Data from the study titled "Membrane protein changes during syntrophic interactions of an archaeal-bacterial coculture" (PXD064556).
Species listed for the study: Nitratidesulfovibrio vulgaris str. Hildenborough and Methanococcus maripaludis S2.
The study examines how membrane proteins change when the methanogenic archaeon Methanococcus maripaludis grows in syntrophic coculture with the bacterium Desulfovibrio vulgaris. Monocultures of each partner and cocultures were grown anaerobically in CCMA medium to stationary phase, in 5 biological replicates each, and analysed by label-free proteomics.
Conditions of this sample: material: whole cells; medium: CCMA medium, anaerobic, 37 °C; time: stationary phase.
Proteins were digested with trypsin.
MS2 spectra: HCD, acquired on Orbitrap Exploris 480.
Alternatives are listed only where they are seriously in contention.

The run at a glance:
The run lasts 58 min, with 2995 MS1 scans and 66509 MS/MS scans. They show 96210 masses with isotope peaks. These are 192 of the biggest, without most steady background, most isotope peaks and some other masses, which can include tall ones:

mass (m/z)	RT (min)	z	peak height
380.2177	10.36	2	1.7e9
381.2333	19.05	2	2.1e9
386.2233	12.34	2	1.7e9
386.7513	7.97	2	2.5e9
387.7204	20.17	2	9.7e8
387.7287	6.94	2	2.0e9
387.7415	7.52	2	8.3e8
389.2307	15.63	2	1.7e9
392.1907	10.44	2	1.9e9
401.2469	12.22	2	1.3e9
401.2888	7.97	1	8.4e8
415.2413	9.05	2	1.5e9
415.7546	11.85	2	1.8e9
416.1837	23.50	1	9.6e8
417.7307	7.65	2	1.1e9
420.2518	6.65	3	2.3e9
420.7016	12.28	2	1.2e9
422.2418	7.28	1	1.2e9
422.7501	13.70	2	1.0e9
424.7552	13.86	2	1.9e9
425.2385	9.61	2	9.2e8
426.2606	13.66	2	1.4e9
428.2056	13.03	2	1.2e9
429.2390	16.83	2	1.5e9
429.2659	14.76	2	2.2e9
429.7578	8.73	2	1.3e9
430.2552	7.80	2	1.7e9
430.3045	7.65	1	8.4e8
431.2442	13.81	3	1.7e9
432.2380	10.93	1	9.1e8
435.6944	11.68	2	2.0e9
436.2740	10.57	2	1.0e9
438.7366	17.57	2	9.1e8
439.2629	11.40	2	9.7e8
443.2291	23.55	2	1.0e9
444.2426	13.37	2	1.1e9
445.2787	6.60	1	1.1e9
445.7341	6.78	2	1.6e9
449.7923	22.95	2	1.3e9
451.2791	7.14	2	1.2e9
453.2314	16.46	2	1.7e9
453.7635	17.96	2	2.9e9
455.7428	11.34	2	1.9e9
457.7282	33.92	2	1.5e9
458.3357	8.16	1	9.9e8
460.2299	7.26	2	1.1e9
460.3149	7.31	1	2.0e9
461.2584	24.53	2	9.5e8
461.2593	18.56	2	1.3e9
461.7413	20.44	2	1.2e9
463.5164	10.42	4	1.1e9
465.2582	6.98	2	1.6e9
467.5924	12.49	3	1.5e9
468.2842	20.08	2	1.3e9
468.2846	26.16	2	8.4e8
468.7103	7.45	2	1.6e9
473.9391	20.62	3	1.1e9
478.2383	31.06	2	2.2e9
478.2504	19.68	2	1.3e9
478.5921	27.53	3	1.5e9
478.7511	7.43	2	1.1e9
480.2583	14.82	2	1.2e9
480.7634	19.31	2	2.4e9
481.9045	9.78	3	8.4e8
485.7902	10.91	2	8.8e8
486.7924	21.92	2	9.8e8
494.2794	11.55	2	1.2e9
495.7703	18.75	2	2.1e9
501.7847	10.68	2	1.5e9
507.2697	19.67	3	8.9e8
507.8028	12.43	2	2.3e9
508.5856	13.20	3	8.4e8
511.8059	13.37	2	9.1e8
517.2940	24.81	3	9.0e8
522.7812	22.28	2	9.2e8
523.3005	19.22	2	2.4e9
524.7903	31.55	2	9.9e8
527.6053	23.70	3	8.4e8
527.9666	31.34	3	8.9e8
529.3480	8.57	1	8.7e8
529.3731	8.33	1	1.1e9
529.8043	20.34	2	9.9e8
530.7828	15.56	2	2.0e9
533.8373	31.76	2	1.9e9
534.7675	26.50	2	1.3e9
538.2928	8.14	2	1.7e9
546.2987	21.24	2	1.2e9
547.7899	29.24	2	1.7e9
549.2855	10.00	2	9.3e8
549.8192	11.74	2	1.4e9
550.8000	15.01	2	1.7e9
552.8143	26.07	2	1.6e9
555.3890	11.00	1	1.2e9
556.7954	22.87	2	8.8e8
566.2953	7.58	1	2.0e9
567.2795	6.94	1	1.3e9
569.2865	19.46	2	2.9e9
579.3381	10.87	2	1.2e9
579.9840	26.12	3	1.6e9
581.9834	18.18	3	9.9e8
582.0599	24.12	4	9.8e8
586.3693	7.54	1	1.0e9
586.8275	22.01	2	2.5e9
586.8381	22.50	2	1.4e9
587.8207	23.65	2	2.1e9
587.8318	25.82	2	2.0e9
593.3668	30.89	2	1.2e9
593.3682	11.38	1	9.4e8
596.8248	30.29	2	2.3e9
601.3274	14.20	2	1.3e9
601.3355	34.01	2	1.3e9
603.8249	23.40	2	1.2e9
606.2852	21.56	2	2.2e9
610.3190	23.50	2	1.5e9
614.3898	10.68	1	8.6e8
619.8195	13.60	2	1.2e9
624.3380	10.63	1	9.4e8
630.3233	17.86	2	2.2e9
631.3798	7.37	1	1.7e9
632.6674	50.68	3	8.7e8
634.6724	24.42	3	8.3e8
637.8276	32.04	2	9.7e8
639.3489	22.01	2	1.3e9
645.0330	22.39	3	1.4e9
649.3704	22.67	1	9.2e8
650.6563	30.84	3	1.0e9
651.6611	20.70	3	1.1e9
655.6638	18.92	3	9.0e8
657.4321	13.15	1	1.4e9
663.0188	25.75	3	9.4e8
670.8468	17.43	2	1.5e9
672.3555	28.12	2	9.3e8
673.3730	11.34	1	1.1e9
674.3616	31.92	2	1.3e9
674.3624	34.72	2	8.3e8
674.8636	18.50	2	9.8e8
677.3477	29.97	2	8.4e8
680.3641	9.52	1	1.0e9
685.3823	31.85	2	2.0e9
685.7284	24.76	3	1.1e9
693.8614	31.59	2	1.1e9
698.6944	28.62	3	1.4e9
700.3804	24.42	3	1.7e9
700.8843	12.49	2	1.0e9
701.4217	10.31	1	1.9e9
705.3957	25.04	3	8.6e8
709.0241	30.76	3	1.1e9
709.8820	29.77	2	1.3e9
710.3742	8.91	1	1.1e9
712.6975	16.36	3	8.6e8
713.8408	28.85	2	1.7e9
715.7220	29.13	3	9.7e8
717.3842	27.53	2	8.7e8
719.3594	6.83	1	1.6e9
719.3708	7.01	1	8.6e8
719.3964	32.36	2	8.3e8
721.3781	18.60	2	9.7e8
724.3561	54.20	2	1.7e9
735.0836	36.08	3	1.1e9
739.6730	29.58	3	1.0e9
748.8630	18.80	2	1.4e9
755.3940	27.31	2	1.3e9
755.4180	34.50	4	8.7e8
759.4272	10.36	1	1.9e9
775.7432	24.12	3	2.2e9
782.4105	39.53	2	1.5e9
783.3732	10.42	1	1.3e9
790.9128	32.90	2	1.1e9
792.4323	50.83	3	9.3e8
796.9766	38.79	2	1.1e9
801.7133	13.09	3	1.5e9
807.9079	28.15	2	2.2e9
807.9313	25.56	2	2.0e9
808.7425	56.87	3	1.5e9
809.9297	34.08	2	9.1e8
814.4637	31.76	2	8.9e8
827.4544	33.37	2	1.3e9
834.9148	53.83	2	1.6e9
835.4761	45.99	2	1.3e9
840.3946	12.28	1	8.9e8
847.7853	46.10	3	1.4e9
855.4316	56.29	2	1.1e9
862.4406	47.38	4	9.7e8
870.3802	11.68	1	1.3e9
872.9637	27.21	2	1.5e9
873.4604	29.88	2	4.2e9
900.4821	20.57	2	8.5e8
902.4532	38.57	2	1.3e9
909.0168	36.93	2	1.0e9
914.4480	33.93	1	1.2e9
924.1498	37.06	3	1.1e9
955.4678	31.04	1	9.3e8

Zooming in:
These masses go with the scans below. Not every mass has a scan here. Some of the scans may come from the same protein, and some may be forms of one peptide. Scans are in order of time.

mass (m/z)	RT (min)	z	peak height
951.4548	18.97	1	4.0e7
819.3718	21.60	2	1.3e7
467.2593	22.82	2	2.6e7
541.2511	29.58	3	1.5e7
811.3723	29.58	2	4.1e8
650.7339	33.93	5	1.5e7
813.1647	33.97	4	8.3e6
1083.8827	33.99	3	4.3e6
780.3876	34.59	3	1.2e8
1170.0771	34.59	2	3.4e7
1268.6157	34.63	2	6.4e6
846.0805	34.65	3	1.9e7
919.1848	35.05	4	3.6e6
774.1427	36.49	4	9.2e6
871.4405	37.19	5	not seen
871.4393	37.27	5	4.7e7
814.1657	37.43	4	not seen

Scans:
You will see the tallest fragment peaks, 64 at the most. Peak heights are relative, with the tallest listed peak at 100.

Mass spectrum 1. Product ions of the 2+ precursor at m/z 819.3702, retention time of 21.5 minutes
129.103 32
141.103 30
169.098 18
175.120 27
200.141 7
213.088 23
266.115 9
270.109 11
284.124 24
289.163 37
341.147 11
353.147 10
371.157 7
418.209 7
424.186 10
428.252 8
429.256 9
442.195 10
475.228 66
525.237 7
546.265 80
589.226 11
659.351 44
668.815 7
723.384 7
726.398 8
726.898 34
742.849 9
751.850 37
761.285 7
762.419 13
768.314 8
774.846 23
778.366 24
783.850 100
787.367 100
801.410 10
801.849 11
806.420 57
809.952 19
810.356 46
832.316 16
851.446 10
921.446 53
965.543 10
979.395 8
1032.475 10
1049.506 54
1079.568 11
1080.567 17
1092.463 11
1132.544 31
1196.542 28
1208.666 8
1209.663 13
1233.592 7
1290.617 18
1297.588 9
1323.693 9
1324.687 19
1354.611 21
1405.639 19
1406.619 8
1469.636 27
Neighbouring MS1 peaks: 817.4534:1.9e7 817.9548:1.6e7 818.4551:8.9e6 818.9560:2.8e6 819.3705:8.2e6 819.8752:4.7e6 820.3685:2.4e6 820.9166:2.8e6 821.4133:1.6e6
Labelled peaks: 175.120 = y1 +R, 289.163 = y2 +N, 418.209 = y3 +E, 475.228 = y4 +G, 546.265 = y5 +A, 659.351 = y6 +L, 806.420 = y7 +F, 921.446 = y8 +D, 1049.506 = y9 +Q, 1196.542 = y10 +M[+15.9949], 1297.588 = y11 +T, 1354.611 = y12 +G, 1469.636 = y13 +D, 783.850 = y14²⁺ +P, 169.098 = b2 +AP, 284.124 = b3 +D, 341.147 = b4 +G, 442.195 = b5 +T, 589.226 = b6 +M[+15.9949], 832.316 = b8 +QD, 979.395 = b9 +F, 1092.463 = b10 +L, 1032.475 = y9-NH3, 1132.544 = y10-CH4SO, 1233.592 = y11-CH4SO, 1290.617 = y12-CH4SO, 1405.639 = y13-CH4SO, 751.850 = y14-CH4SO²⁺, 774.846 = y14-H2O²⁺, 266.115 = b3-H2O, 424.186 = b5-H2O, 768.314 = b8-CH4SO, 141.103 = a2, 787.367 = parent-CH4SO²⁺, 810.356 = parent-H2O²⁺, 213.088 = internal PD, 270.109 = internal PDG, 371.157 = internal PDGT
Best match: APDGTM[+15.9949]QDFLAGENR (firm, 99%)
Protein: Pyruvate:ferredoxin oxidoreductase (poR, Q726T1, Nitratidesulfovibrio vulgaris)

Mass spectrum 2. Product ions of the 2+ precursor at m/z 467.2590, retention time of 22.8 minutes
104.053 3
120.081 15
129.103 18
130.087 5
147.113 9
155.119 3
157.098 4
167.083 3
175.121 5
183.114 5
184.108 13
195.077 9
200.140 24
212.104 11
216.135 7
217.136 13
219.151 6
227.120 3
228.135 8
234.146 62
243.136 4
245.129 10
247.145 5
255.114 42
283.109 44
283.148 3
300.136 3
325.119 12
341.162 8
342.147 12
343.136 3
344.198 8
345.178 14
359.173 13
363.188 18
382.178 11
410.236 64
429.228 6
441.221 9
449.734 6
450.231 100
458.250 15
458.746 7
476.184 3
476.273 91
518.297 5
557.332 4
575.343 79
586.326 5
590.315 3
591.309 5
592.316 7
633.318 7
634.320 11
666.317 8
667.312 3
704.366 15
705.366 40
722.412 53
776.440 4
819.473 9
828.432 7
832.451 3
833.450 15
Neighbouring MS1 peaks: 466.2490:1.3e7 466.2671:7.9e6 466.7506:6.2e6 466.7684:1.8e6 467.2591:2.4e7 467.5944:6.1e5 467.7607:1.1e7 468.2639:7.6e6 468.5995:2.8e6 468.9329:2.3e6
Labelled peaks: 147.113 = y1 +K, 234.146 = y2 +S, 363.188 = y3 +E, 476.273 = y4 +L, 575.343 = y5 +V, 722.412 = y6 +F, 819.473 = y7 +P, 410.236 = y7²⁺, 212.104 = b2 +NP, 359.173 = b3 +F, 129.103 = y1-H2O, 130.087 = y1-NH3, 216.135 = y2-H2O, 345.178 = y3-H2O, 557.332 = y5-H2O, 195.077 = b2-NH3, 341.162 = b3-H2O, 342.147 = b3-NH3, 184.108 = a2, 458.250 = parent-H2O²⁺, 458.746 = parent-NH3²⁺, 217.136 = internal PF-CO, 219.151 = internal FV-CO, 243.136 = internal LE, 245.129 = internal PF, 247.145 = internal FV, 344.198 = internal PFV, 586.326 = internal PFVLE, 120.081 = immonium F
Best match: NPFVLESK (firm, 99%)
Protein: Pyruvate:ferredoxin oxidoreductase (poR, Q726T1, Nitratidesulfovibrio vulgaris)

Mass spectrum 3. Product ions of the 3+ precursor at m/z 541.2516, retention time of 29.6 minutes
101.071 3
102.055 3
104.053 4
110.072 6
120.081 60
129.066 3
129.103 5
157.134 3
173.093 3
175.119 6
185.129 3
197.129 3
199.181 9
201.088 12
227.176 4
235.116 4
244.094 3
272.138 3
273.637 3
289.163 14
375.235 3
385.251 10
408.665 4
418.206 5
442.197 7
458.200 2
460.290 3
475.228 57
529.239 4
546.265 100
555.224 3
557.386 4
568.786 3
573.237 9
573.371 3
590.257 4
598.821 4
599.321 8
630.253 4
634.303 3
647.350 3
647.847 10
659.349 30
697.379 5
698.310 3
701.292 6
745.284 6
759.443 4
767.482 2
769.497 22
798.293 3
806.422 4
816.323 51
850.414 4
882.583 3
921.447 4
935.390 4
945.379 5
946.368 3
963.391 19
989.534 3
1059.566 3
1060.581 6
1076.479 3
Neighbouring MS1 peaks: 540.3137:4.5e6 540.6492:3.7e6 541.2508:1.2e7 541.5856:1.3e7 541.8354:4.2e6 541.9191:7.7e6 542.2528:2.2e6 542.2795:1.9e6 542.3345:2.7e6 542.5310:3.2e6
Against scan 1, the neutral mass is about 15.99 Da lighter. The peaks in common include scan 1's y1, y2, y3, y4, y5, y6, y7 and y8. Moved by the same mass: that scan's b6 to 573.237, b8 to 816.323, b9 to 963.391, b10 to 1076.479.
Labelled peaks: 175.119 = y1 +R, 289.163 = y2 +N, 418.206 = y3 +E, 475.228 = y4 +G, 546.265 = y5 +A, 273.637 = y5²⁺, 659.349 = y6 +L, 806.422 = y7 +F, 921.447 = y8 +D, 442.197 = b5, 573.237 = b6 +M, 701.292 = b7 +Q, 816.323 = b8 +D, 963.391 = b9 +F, 1076.479 = b10 +L, 272.138 = y2-NH3, 458.200 = y4-NH3, 529.239 = y5-NH3, 555.224 = b6-H2O, 945.379 = b9-H2O, 946.368 = b9-NH3, 129.066 = internal AG, 157.134 = internal LA-CO, 185.129 = internal LA, 244.094 = internal QD, 630.253 = internal PDGTMQ, 101.071 = immonium Q, 102.055 = immonium E, 104.053 = immonium M, 120.081 = immonium F
Best match: APDGTMQDFLAGENR (firm, 99%)
Protein: Pyruvate:ferredoxin oxidoreductase (poR, Q726T1, Nitratidesulfovibrio vulgaris)

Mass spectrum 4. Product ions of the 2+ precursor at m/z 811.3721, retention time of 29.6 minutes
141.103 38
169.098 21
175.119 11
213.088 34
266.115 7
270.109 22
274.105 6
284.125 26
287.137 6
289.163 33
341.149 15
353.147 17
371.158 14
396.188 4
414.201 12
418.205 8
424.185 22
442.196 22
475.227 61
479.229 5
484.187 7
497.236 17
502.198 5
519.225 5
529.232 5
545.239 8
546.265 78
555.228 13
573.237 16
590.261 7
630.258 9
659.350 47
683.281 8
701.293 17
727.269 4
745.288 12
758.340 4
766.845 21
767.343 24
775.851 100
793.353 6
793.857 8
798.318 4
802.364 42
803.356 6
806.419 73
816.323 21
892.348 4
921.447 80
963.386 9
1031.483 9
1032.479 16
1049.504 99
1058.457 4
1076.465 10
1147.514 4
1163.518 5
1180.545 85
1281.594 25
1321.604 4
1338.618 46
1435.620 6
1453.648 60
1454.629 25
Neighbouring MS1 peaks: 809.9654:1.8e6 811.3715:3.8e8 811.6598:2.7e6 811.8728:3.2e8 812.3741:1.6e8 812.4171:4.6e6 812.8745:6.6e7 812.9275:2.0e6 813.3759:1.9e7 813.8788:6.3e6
The same neutral mass as scan 3, at another charge and at about the same time. The peaks in common include that scan's y1, y2, y3, y4, y5, y6, y7 and y8.
Labelled peaks: 175.119 = y1 +R, 289.163 = y2 +N, 418.205 = y3 +E, 475.227 = y4 +G, 546.265 = y5 +A, 659.350 = y6 +L, 806.419 = y7 +F, 921.447 = y8 +D, 1049.504 = y9 +Q, 1180.545 = y10 +M, 1281.594 = y11 +T, 1338.618 = y12 +G, 1453.648 = y13 +D, 775.851 = y14²⁺ +P, 169.098 = b2 +AP, 284.125 = b3 +D, 341.149 = b4 +G, 442.196 = b5 +T, 573.237 = b6 +M, 701.293 = b7 +Q, 816.323 = b8 +D, 963.386 = b9 +F, 1147.514 = b11 +LA, 1032.479 = y9-NH3, 1163.518 = y10-NH3, 1435.620 = y13-H2O, 766.845 = y14-H2O²⁺, 767.343 = y14-NH3²⁺, 266.115 = b3-H2O, 424.185 = b5-H2O, 555.228 = b6-H2O, 683.281 = b7-H2O, 798.318 = b8-H2O, 1058.457 = b10-H2O, 141.103 = a2, 414.201 = a5, 545.239 = a6, 802.364 = parent-H2O²⁺, 213.088 = internal PD, 270.109 = internal PDG, 274.105 = internal DGT, 371.158 = internal PDGT, 502.198 = internal PDGTM, 630.258 = internal PDGTMQ
Best match: APDGTMQDFLAGENR (firm, 99%)
Protein: Pyruvate:ferredoxin oxidoreductase (poR, Q726T1, Nitratidesulfovibrio vulgaris)

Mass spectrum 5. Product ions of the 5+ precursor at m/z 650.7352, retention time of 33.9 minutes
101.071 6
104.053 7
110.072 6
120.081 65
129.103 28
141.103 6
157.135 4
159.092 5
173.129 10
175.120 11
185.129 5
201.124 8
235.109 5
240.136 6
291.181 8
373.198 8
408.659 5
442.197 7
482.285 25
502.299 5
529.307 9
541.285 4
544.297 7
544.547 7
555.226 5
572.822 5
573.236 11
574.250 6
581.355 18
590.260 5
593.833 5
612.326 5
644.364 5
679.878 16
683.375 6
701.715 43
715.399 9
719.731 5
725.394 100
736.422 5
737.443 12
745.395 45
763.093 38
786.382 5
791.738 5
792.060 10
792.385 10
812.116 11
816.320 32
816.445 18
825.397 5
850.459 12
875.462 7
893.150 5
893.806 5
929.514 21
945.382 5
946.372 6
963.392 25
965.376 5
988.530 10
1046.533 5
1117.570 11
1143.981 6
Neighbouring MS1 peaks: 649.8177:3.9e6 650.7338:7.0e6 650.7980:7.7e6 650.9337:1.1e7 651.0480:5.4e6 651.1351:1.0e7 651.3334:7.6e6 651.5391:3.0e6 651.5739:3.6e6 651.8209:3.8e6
Compared with scan 3, this peptide measures about 1627.91 Da heavier. The peaks in common include that scan's b5, b6, b8, b9 and y1.
Labelled peaks: 175.120 = y1 +R, 745.395 = y6, 373.198 = y6²⁺, 929.514 = y8 +IA, 529.307 = y9²⁺ +K, 593.833 = y10²⁺ +E, 701.715 = y18³⁺, 725.394 = y19³⁺ +A, 763.093 = y20³⁺ +L, 812.116 = y21³⁺ +F, 850.459 = y22³⁺ +D, 893.150 = y23³⁺ +Q, 442.197 = b5, 573.236 = b6 +M, 816.320 = b8 +QD, 963.392 = b9 +F, 555.226 = b6-H2O, 945.382 = b9-H2O, 946.372 = b9-NH3, 141.103 = a2, 157.135 = internal LA-CO, 185.129 = internal LA, 235.109 = internal YA, 101.071 = immonium Q, 104.053 = immonium M, 120.081 = immonium F
Best match: APDGTMQDFLAGENRYALLEKIAPEESKR (good, 90%)
Protein: Pyruvate:ferredoxin oxidoreductase (poR, Q726T1, Nitratidesulfovibrio vulgaris)

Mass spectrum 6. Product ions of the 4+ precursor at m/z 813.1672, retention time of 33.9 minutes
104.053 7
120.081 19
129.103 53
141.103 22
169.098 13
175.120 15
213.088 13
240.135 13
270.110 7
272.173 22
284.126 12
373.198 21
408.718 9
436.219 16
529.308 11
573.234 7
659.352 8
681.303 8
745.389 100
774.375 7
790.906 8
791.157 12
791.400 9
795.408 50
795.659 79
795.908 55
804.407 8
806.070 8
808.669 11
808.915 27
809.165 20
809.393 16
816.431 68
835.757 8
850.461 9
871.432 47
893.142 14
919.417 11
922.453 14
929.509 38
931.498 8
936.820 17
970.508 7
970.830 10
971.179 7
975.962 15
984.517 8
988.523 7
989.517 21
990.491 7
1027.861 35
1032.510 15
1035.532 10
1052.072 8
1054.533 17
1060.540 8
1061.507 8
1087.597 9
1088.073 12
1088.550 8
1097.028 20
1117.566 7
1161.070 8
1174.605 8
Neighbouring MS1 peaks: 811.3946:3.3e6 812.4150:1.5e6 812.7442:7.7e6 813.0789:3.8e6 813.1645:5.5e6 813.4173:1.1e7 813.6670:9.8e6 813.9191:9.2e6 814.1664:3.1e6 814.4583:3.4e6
The same neutral mass as scan 5, at another charge and at about the same time. The peaks in common include that scan's b6, y1, y6, y6²⁺, y8, y9²⁺, y22³⁺ and y23³⁺.
Labelled peaks: 175.120 = y1 +R, 745.389 = y6, 373.198 = y6²⁺, 816.431 = y7 +A, 408.718 = y7²⁺, 929.509 = y8 +I, 529.308 = y9²⁺ +K, 1052.072 = y18²⁺, 1087.597 = y19²⁺ +A, 850.461 = y22³⁺ +DFL, 893.142 = y23³⁺ +Q, 936.820 = y24³⁺ +M, 970.508 = y25³⁺ +T, 989.517 = y26³⁺ +G, 1027.861 = y27³⁺ +D, 795.408 = y28⁴⁺ +P, 169.098 = b2 +AP, 284.126 = b3 +D, 573.234 = b6 +GTM, 919.417 = b17²⁺, 975.962 = b18²⁺ +L, 1032.510 = b19²⁺ +L, 1097.028 = b20²⁺ +E, 1161.070 = b21²⁺ +K, 774.375 = b21³⁺, 835.757 = b23³⁺ +IA, 141.103 = a2, 808.669 = parent-H2O⁴⁺, 808.915 = parent-NH3⁴⁺, 213.088 = internal PD, 270.110 = internal PDG, 104.053 = immonium M, 120.081 = immonium F, 795.659 = y28⁴⁺ isotope, 795.908 = y28⁴⁺ 2nd isotope, 809.165 = parent-NH3⁴⁺ isotope
Best match: APDGTMQDFLAGENRYALLEKIAPEESKR (firm, 99%)
Protein: Pyruvate:ferredoxin oxidoreductase (poR, Q726T1, Nitratidesulfovibrio vulgaris)
Further peaks fit a co-eluting peptide: ESIPLRYEQGFMLPDDGAQLR (3+, m/z 812.41): 659.352 = y6, 871.432 = y8, 984.517 = y9, 988.523 = b8

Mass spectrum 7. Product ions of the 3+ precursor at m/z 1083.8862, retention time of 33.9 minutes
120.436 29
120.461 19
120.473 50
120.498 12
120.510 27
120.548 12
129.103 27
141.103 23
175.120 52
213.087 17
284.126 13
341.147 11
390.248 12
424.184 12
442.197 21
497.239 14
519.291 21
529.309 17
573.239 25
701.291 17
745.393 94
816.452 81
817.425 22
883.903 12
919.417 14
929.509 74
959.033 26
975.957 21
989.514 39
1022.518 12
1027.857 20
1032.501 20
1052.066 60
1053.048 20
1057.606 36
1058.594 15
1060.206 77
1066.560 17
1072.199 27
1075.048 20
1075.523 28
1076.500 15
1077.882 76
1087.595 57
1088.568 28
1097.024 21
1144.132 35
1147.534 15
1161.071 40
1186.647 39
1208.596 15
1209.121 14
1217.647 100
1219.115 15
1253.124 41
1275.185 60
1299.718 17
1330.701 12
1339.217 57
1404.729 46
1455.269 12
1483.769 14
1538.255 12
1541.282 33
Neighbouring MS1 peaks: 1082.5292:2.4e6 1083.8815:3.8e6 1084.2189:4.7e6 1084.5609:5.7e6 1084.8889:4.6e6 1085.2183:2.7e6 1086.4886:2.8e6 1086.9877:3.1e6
Same neutral mass as scan 5, in a different charge state and at about the same time. Shared peaks include scan 5's b5, b6, y1, y6, y8 and y9²⁺.
Labelled peaks: 175.120 = y1 +R, 390.248 = y3 +SK, 519.291 = y4 +E, 745.393 = y6 +PE, 929.509 = y8 +IA, 1057.606 = y9 +K, 529.309 = y9²⁺, 1186.647 = y10 +E, 1299.718 = y11 +L, 959.033 = y16²⁺, 1052.066 = y18²⁺ +GE, 1087.595 = y19²⁺ +A, 1144.132 = y20²⁺ +L, 1217.647 = y21²⁺ +F, 1275.185 = y22²⁺ +D, 1339.217 = y23²⁺ +Q, 1404.729 = y24²⁺ +M, 1455.269 = y25²⁺ +T, 1483.769 = y26²⁺ +G, 989.514 = y26³⁺, 1541.282 = y27²⁺ +D, 1027.857 = y27³⁺, 1060.206 = y28³⁺ +P, 284.126 = b3 +APD, 341.147 = b4 +G, 442.197 = b5 +T, 573.239 = b6 +M, 701.291 = b7 +Q, 883.903 = b16²⁺, 919.417 = b17²⁺ +A, 975.957 = b18²⁺ +L, 1032.501 = b19²⁺ +L, 1097.024 = b20²⁺ +E, 1161.071 = b21²⁺ +K, 1253.124 = b23²⁺ +IA, 1538.255 = b28²⁺, 1330.701 = y23-NH3²⁺, 424.184 = b5-H2O, 1208.596 = b22-H2O²⁺, 141.103 = a2, 1077.882 = parent-H2O³⁺, 213.087 = internal PD
Best match: APDGTMQDFLAGENRYALLEKIAPEESKR (firm, 99%)
Protein: Pyruvate:ferredoxin oxidoreductase (poR, Q726T1, Nitratidesulfovibrio vulgaris)

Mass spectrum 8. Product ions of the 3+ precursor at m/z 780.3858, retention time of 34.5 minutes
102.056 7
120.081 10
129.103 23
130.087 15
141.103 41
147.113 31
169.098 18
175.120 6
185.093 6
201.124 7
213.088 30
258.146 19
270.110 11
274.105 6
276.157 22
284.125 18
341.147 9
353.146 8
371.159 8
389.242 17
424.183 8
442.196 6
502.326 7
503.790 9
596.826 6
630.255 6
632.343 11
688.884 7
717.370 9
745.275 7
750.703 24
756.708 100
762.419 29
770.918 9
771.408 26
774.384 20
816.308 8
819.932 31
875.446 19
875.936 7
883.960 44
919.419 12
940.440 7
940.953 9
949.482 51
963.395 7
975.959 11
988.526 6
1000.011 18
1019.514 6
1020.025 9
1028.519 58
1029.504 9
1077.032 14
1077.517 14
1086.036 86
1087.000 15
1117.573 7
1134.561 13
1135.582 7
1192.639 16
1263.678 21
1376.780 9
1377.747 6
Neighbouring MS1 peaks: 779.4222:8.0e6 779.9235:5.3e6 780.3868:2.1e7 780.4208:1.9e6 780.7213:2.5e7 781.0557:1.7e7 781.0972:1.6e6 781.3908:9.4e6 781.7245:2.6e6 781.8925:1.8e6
Against scan 3, this peptide measures about 717.40 Da heavier. Recurring here: that scan's b5 and b9. Moved by the same mass, divided by the ion's charge: scan 3's y4 to 1192.639 (y10 here), y5 to 1263.678 (y11 here), y5²⁺ to 632.343 (y11²⁺ here).
Labelled peaks: 147.113 = y1 +K, 276.157 = y2 +E, 389.242 = y3 +L, 502.326 = y4 +L, 503.790 = y8²⁺, 1192.639 = y10 +GE, 596.826 = y10²⁺, 1263.678 = y11 +A, 632.343 = y11²⁺, 688.884 = y12²⁺ +L, 762.419 = y13²⁺ +F, 819.932 = y14²⁺ +D, 883.960 = y15²⁺ +Q, 949.482 = y16²⁺ +M, 1000.011 = y17²⁺ +T, 1028.519 = y18²⁺ +G, 1086.036 = y19²⁺ +D, 1134.561 = y20²⁺ +P, 756.708 = y20³⁺, 169.098 = b2 +AP, 284.125 = b3 +D, 341.147 = b4 +G, 442.196 = b5 +T, 963.395 = b9, 919.419 = b17²⁺, 975.959 = b18²⁺ +L, 129.103 = y1-H2O, 130.087 = y1-NH3, 258.146 = y2-H2O, 875.446 = y15-NH3²⁺, 1019.514 = y18-H2O²⁺, 1077.032 = y19-H2O²⁺, 1077.517 = y19-NH3²⁺, 424.183 = b5-H2O, 141.103 = a2, 774.384 = parent-H2O³⁺, 185.093 = internal PD-CO, 213.088 = internal PD, 270.110 = internal PDG, 274.105 = internal DGT, 371.159 = internal PDGT, 630.255 = internal PDGTMQ, 102.056 = immonium E, 120.081 = immonium F
Best match: APDGTMQDFLAGENRYALLEK (firm, 99%)
Protein: Pyruvate:ferredoxin oxidoreductase (poR, Q726T1, Nitratidesulfovibrio vulgaris)

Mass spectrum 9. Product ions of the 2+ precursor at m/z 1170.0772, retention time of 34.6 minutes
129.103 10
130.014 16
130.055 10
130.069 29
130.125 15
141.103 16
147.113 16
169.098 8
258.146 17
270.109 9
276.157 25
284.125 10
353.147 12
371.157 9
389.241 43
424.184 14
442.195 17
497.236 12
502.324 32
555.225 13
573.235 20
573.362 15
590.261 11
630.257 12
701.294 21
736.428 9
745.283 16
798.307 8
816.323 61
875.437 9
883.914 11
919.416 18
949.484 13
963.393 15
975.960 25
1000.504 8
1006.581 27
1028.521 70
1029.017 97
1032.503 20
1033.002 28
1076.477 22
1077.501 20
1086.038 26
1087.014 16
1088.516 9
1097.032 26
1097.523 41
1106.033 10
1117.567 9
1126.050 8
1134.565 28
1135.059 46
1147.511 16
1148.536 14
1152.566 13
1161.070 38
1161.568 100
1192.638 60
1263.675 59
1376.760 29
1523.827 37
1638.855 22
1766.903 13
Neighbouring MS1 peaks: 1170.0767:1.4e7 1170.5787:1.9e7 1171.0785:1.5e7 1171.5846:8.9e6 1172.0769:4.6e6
The same neutral mass as scan 8, in a different charge state and at about the same time. The peaks in common include scan 8's y3, y4, y10, y11, y16²⁺, y18²⁺, y19²⁺ and y20²⁺.
Labelled peaks: 147.113 = y1 +K, 276.157 = y2 +E, 389.241 = y3 +L, 502.324 = y4 +L, 573.362 = y5 +A, 736.428 = y6 +Y, 1006.581 = y8 +NR, 1192.638 = y10 +GE, 1263.675 = y11 +A, 1376.760 = y12 +L, 1523.827 = y13 +F, 1638.855 = y14 +D, 1766.903 = y15 +Q, 949.484 = y16²⁺ +M, 1028.521 = y18²⁺ +GT, 1086.038 = y19²⁺ +D, 1134.565 = y20²⁺ +P, 169.098 = b2 +AP, 284.125 = b3 +D, 442.195 = b5 +GT, 573.235 = b6 +M, 701.294 = b7 +Q, 816.323 = b8 +D, 963.393 = b9 +F, 1076.477 = b10 +L, 1147.511 = b11 +A, 919.416 = b17²⁺, 975.960 = b18²⁺ +L, 1032.503 = b19²⁺ +L, 1097.032 = b20²⁺ +E, 129.103 = y1-H2O, 258.146 = y2-H2O, 1126.050 = y20-NH3²⁺, 424.184 = b5-H2O, 555.225 = b6-H2O, 798.307 = b8-H2O, 1088.516 = b20-NH3²⁺, 141.103 = a2, 1161.070 = parent-H2O²⁺, 1161.568 = parent-NH3²⁺, 270.109 = internal PDG, 371.157 = internal PDGT, 630.257 = internal PDGTMQ, 1029.017 = y18²⁺ isotope, 1033.002 = b19²⁺ isotope, 1135.059 = y20²⁺ isotope
Best match: APDGTMQDFLAGENRYALLEK (firm, 99%)
Protein: Pyruvate:ferredoxin oxidoreductase (poR, Q726T1, Nitratidesulfovibrio vulgaris)

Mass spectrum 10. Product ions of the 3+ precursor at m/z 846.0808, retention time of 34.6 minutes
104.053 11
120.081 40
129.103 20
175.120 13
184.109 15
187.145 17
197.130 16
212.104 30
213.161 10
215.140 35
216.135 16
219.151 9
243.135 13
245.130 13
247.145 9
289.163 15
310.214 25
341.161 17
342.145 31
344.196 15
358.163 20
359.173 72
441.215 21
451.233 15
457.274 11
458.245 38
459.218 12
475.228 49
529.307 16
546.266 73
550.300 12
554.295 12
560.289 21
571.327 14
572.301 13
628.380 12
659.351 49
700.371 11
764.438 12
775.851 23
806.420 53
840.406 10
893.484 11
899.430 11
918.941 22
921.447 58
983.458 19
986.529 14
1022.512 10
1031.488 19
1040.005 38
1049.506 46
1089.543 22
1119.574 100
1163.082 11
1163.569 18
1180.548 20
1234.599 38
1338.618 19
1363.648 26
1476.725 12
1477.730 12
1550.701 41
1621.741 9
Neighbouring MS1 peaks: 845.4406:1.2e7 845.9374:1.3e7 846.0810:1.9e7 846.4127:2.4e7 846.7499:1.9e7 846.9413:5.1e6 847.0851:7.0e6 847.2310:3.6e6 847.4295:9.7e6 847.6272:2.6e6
Against scan 3, the neutral mass is about 914.49 Da heavier. The peaks in common include scan 3's y1, y2, y4, y5, y6, y7 and y8.
Labelled peaks: 175.120 = y1 +R, 289.163 = y2 +N, 475.228 = y4 +GE, 546.266 = y5 +A, 659.351 = y6 +L, 806.420 = y7 +F, 921.447 = y8 +D, 1049.506 = y9 +Q, 1180.548 = y10 +M, 1338.618 = y12 +GT, 1550.701 = y14 +PD, 775.851 = y14²⁺, 1621.741 = y15 +A, 918.941 = y17²⁺ +SK, 983.458 = y18²⁺ +E, 1040.005 = y19²⁺ +L, 1089.543 = y20²⁺ +V, 212.104 = b2 +NP, 359.173 = b3 +F, 458.245 = b4 +V, 571.327 = b5 +L, 700.371 = b6 +E, 986.529 = b9 +SKA, 341.161 = b3-H2O, 342.145 = b3-NH3, 441.215 = b4-NH3, 554.295 = b5-NH3, 184.109 = a2, 840.406 = parent-NH3³⁺, 213.161 = internal VL, 215.140 = internal LE-CO, 216.135 = internal SK, 219.151 = internal FV-CO, 243.135 = internal LE, 245.130 = internal PF, 247.145 = internal FV, 344.196 = internal PFV, 104.053 = immonium M, 120.081 = immonium F
Best match: NPFVLESKAPDGTMQDFLAGENR (firm, 99%)
Protein: Pyruvate:ferredoxin oxidoreductase (poR, Q726T1, Nitratidesulfovibrio vulgaris)

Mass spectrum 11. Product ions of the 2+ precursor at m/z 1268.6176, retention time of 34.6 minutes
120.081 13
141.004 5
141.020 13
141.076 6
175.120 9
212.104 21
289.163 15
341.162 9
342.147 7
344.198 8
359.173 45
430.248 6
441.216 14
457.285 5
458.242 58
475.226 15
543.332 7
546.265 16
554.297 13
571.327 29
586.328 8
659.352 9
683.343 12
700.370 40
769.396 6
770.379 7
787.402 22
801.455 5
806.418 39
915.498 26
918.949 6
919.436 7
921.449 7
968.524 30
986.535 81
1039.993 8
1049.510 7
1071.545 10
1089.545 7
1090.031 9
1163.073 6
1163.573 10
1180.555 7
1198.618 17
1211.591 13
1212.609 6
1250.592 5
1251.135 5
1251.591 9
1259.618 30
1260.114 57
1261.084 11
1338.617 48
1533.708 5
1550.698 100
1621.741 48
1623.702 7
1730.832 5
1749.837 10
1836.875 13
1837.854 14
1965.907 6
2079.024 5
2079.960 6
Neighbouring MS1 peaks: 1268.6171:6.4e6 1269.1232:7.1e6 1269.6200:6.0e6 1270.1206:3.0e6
Same neutral mass as scan 10, at another charge and at about the same time. Shared peaks include that scan's y7, y8, y9, y10, y12, y14, y15 and y19²⁺.
Labelled peaks: 175.120 = y1 +R, 289.163 = y2 +N, 475.226 = y4 +GE, 546.265 = y5 +A, 659.352 = y6 +L, 806.418 = y7 +F, 921.449 = y8 +D, 1049.510 = y9 +Q, 1180.555 = y10 +M, 1338.617 = y12 +GT, 1550.698 = y14 +PD, 1621.741 = y15 +A, 1749.837 = y16 +K, 1836.875 = y17 +S, 1965.907 = y18 +E, 1039.993 = y19²⁺ +L, 1163.073 = y21²⁺ +FV, 1211.591 = y22²⁺ +P, 212.104 = b2 +NP, 359.173 = b3 +F, 458.242 = b4 +V, 571.327 = b5 +L, 700.370 = b6 +E, 787.402 = b7 +S, 915.498 = b8 +K, 986.535 = b9 +A, 1198.618 = b11 +PD, 341.162 = b3-H2O, 342.147 = b3-NH3, 441.216 = b4-NH3, 554.297 = b5-NH3, 683.343 = b6-NH3, 769.396 = b7-H2O, 770.379 = b7-NH3, 968.524 = b9-H2O, 430.248 = a4, 543.332 = a5, 1259.618 = parent-H2O²⁺, 1260.114 = parent-NH3²⁺, 344.198 = internal PFV, 457.285 = internal PFVL, 586.328 = internal PFVLE, 120.081 = immonium F, 1163.573 = y21²⁺ isotope
Best match: NPFVLESKAPDGTMQDFLAGENR (firm, 99%)
Protein: Pyruvate:ferredoxin oxidoreductase (poR, Q726T1, Nitratidesulfovibrio vulgaris)

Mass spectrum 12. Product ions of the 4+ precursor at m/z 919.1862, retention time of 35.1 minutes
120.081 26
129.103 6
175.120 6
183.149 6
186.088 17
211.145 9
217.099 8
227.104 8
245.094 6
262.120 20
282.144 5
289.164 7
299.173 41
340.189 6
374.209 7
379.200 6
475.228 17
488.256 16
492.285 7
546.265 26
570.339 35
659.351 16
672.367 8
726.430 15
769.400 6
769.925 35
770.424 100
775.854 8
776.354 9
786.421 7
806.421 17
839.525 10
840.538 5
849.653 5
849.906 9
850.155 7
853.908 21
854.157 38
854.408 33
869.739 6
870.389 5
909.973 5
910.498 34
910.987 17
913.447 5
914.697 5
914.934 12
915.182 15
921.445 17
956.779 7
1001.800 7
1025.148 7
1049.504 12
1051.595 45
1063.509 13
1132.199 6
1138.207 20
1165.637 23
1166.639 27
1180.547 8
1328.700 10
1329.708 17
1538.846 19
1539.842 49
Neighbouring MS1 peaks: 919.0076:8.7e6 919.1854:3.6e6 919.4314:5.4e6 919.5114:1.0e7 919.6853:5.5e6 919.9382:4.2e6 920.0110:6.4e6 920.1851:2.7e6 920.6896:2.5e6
Labelled peaks: 175.120 = y1 +R, 289.164 = y2 +N, 475.228 = y4 +GE, 546.265 = y5 +A, 659.351 = y6 +L, 806.421 = y7 +F, 921.445 = y8 +D, 1049.504 = y9 +Q, 1180.547 = y10 +M, 775.854 = y14²⁺, 1025.148 = y28³⁺, 1138.207 = y31³⁺ +PEL, 853.908 = y31⁴⁺, 262.120 = b2 +FN, 956.779 = b26³⁺, 245.094 = b2-NH3, 914.934 = parent-NH3⁴⁺, 340.189 = internal PEL, 120.081 = immonium F, 776.354 = y14²⁺ isotope, 854.157 = y31⁴⁺ isotope, 854.408 = y31⁴⁺ 2nd isotope, 915.182 = parent-NH3⁴⁺ isotope
Best match: FNPELADQGKNPFVLESKAPDGTMQDFLAGENR plus a potassium ion in place of a proton (+37.956 Da), site not determined (tentative, 40%); else another sequence or form (tentative, 60%)
Protein: Pyruvate:ferredoxin oxidoreductase (poR, Q726T1, Nitratidesulfovibrio vulgaris), if the peptide is right

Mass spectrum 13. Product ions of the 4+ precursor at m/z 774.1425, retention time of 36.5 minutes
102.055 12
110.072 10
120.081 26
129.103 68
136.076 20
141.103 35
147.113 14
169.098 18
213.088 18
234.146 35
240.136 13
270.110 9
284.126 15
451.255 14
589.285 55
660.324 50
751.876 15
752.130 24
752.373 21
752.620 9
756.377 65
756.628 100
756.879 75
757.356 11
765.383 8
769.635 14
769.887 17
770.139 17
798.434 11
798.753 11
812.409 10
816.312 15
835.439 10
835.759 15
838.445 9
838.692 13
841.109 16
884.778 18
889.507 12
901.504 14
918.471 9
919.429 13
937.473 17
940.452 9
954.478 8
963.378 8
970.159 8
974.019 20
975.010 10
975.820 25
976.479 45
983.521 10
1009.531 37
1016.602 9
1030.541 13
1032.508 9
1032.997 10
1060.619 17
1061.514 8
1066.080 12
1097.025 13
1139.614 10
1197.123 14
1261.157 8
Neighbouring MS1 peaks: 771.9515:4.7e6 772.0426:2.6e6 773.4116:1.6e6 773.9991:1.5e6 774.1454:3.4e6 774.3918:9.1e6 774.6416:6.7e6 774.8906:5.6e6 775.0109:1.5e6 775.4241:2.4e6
Relative to scan 7, the neutral mass is about 156.10 Da lighter. Recurring here: that scan's b3, b19²⁺ and b20²⁺. Moved by the same mass, divided by the ion's charge: scan 7's y3 to 234.146 (y2 here), y6 to 589.285 (y5 here), y9 to 901.504 (y8 here), y9²⁺ to 451.255 (y8²⁺ here), y10 to 1030.541 (y9 here).
Labelled peaks: 147.113 = y1 +K, 234.146 = y2 +S, 589.285 = y5 +PEE, 660.324 = y6 +A, 901.504 = y8 +KI, 451.255 = y8²⁺, 1030.541 = y9 +E, 974.019 = y17²⁺, 1009.531 = y18²⁺ +A, 1066.080 = y19²⁺ +L, 1139.614 = y20²⁺ +F, 1197.123 = y21²⁺ +D, 1261.157 = y22²⁺ +Q, 841.109 = y22³⁺, 884.778 = y23³⁺ +M, 918.471 = y24³⁺ +T, 937.473 = y25³⁺ +G, 975.820 = y26³⁺ +D, 169.098 = b2 +AP, 284.126 = b3 +D, 1032.508 = b19²⁺, 1097.025 = b20²⁺ +E, 835.759 = b23³⁺ +KIA, 129.103 = y1-H2O, 756.377 = y7-NH3, 141.103 = a2, 769.635 = parent-H2O⁴⁺, 769.887 = parent-NH3⁴⁺, 213.088 = internal PD, 270.110 = internal PDG, 102.055 = immonium E, 120.081 = immonium F, 136.076 = immonium Y, 770.139 = parent-NH3⁴⁺ isotope
Best match: APDGTMQDFLAGENRYALLEKIAPEESK (firm, 99%)
Protein: Pyruvate:ferredoxin oxidoreductase (poR, Q726T1, Nitratidesulfovibrio vulgaris)

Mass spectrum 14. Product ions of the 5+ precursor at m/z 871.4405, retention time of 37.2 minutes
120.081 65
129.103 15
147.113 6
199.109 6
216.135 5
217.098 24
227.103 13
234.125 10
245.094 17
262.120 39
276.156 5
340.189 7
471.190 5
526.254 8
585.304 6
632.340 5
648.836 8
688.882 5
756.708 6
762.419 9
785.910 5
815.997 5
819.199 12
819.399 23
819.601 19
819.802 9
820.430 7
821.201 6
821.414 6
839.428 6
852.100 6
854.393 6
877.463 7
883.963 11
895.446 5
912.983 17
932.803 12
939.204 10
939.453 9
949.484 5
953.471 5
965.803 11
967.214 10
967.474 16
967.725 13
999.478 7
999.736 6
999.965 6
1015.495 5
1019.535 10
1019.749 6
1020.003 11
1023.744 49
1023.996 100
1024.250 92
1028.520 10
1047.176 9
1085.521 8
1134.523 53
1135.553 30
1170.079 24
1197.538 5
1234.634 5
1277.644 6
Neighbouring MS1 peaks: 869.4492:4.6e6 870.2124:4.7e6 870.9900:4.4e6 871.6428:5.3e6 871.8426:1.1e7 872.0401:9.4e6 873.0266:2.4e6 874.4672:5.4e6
Compared with scan 9, the neutral mass is about 2014.03 Da heavier. The peaks in common include scan 9's y1, y2, y16²⁺ and y18²⁺.
Labelled peaks: 147.113 = y1 +K, 276.156 = y2 +E, 632.340 = y11²⁺, 688.882 = y12²⁺ +L, 762.419 = y13²⁺ +F, 883.963 = y15²⁺ +QD, 949.484 = y16²⁺ +M, 1028.520 = y18²⁺ +GT, 756.708 = y20³⁺ +PD, 1170.079 = y21²⁺ +A, 1277.644 = y23²⁺ +SK, 852.100 = y23³⁺, 932.803 = y25³⁺ +LE, 262.120 = b2 +FN, 819.399 = b23³⁺, 129.103 = y1-H2O, 1020.003 = y18-NH3²⁺, 245.094 = b2-NH3, 471.190 = b4-NH3, 234.125 = a2, 340.189 = internal PEL, 526.254 = internal PELAD, 120.081 = immonium F
Best match: FNPELADQGKNPFVLESKAPDGTMQDFLAGENRYALLEK (good, 90%)
Protein: Pyruvate:ferredoxin oxidoreductase (poR, Q726T1, Nitratidesulfovibrio vulgaris)

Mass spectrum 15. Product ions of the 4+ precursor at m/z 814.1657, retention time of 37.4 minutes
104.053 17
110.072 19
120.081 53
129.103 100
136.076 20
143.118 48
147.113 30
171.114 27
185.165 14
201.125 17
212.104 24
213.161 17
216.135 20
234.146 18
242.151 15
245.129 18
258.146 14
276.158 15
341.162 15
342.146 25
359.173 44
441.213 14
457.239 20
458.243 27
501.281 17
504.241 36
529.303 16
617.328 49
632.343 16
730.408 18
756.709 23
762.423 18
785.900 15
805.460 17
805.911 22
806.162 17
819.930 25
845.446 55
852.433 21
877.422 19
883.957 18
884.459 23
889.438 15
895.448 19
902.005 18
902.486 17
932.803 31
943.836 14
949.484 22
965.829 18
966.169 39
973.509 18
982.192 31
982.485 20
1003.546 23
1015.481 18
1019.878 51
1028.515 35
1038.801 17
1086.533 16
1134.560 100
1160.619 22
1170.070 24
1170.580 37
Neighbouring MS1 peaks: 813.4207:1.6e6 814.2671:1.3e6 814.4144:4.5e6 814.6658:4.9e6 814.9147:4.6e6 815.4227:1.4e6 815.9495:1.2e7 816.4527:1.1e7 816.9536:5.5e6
Compared with scan 11, this peptide measures about 717.41 Da heavier. The peaks in common include scan 11's b2, b3 and b4.
Labelled peaks: 147.113 = y1 +K, 276.158 = y2 +E, 632.343 = y11²⁺, 762.423 = y13²⁺ +FL, 819.930 = y14²⁺ +D, 883.957 = y15²⁺ +Q, 949.484 = y16²⁺ +M, 1028.515 = y18²⁺ +GT, 1134.560 = y20²⁺ +PD, 756.709 = y20³⁺, 1170.070 = y21²⁺ +A, 932.803 = y25³⁺, 965.829 = y26³⁺ +V, 212.104 = b2 +NP, 359.173 = b3 +F, 458.243 = b4 +V, 129.103 = y1-H2O, 258.146 = y2-H2O, 341.162 = b3-H2O, 342.146 = b3-NH3, 441.213 = b4-NH3, 242.151 = internal LAG, 104.053 = immonium M, 120.081 = immonium F, 136.076 = immonium Y, 884.459 = y15²⁺ isotope, 966.169 = y26³⁺ isotope, 1170.580 = y21²⁺ isotope
Best match: NPFVLESKAPDGTMQDFLAGENRYALLEK (good, 90%)
Protein: Pyruvate:ferredoxin oxidoreductase (poR, Q726T1, Nitratidesulfovibrio vulgaris)

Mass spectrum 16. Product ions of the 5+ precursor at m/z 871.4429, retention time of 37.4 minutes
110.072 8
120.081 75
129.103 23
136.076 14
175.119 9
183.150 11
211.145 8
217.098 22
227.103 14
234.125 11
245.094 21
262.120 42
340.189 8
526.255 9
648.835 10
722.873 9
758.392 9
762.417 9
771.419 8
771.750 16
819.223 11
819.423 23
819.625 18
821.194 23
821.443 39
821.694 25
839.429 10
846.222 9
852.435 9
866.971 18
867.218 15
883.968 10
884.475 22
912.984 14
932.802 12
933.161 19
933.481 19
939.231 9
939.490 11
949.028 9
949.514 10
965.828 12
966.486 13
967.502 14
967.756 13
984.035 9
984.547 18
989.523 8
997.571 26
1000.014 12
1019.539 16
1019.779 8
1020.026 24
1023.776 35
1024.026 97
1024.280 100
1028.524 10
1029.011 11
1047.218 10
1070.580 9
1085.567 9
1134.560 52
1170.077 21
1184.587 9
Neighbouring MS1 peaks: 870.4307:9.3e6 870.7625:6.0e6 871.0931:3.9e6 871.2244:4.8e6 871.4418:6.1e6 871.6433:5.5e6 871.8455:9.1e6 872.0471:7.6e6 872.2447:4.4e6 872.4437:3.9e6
Same precursor as scan 14 and at about the same time. The peaks in common include scan 14's b2, y13²⁺, y15²⁺, y18²⁺, y21²⁺ and y25³⁺.
Labelled peaks: 762.417 = y13²⁺, 883.968 = y15²⁺ +QD, 1000.014 = y17²⁺ +TM, 1028.524 = y18²⁺ +G, 1134.560 = y20²⁺ +PD, 1170.077 = y21²⁺ +A, 932.802 = y25³⁺, 965.828 = y26³⁺ +V, 1047.218 = y28³⁺ +PF, 819.223 = y37⁵⁺, 262.120 = b2 +FN, 819.423 = b23³⁺, 129.103 = y1-H2O, 989.523 = y8-NH3, 1020.026 = y18-NH3²⁺, 245.094 = b2-NH3, 234.125 = a2, 340.189 = internal PEL, 526.255 = internal PELAD, 120.081 = immonium F, 136.076 = immonium Y
Best match: FNPELADQGKNPFVLESKAPDGTMQDFLAGENRYALLEK (good, 90%)
Protein: Pyruvate:ferredoxin oxidoreductase (poR, Q726T1, Nitratidesulfovibrio vulgaris)

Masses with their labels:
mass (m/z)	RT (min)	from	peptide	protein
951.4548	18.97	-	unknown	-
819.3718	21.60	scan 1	APDGTM[+15.9949]QDFLAGENR	poR
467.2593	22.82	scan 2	NPFVLESK	poR
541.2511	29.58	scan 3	APDGTMQDFLAGENR	poR
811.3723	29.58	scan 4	APDGTMQDFLAGENR	poR
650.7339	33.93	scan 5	APDGTMQDFLAGENRYALLEKIAPEESKR	poR
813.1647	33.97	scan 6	APDGTMQDFLAGENRYALLEKIAPEESKR	poR
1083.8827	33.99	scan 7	APDGTMQDFLAGENRYALLEKIAPEESKR	poR
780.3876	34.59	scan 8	APDGTMQDFLAGENRYALLEK	poR
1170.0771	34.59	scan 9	APDGTMQDFLAGENRYALLEK	poR
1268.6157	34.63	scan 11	NPFVLESKAPDGTMQDFLAGENR	poR
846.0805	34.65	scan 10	NPFVLESKAPDGTMQDFLAGENR	poR
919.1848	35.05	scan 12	FNPELADQGKNPFVLESKAPDGTMQDFLAGENR plus a potassium ion in place of a proton (+37.956 Da), site not determined (only a guess)	poR, if the peptide is right
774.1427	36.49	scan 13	APDGTMQDFLAGENRYALLEKIAPEESK	poR
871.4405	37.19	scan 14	FNPELADQGKNPFVLESKAPDGTMQDFLAGENRYALLEK	poR
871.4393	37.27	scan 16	FNPELADQGKNPFVLESKAPDGTMQDFLAGENRYALLEK	poR
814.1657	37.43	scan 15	NPFVLESKAPDGTMQDFLAGENRYALLEK	poR

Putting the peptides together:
- Scans 1, 2, 3, 4, 5, 6, 7, 8, 9, 10, 11, 13, 14, 15 and 16: 8 peptides of Pyruvate:ferredoxin oxidoreductase (poR, Q726T1, Nitratidesulfovibrio vulgaris). These scans cover residues 1102-1148 of its 1215 residues. Scan 12 may belong here too.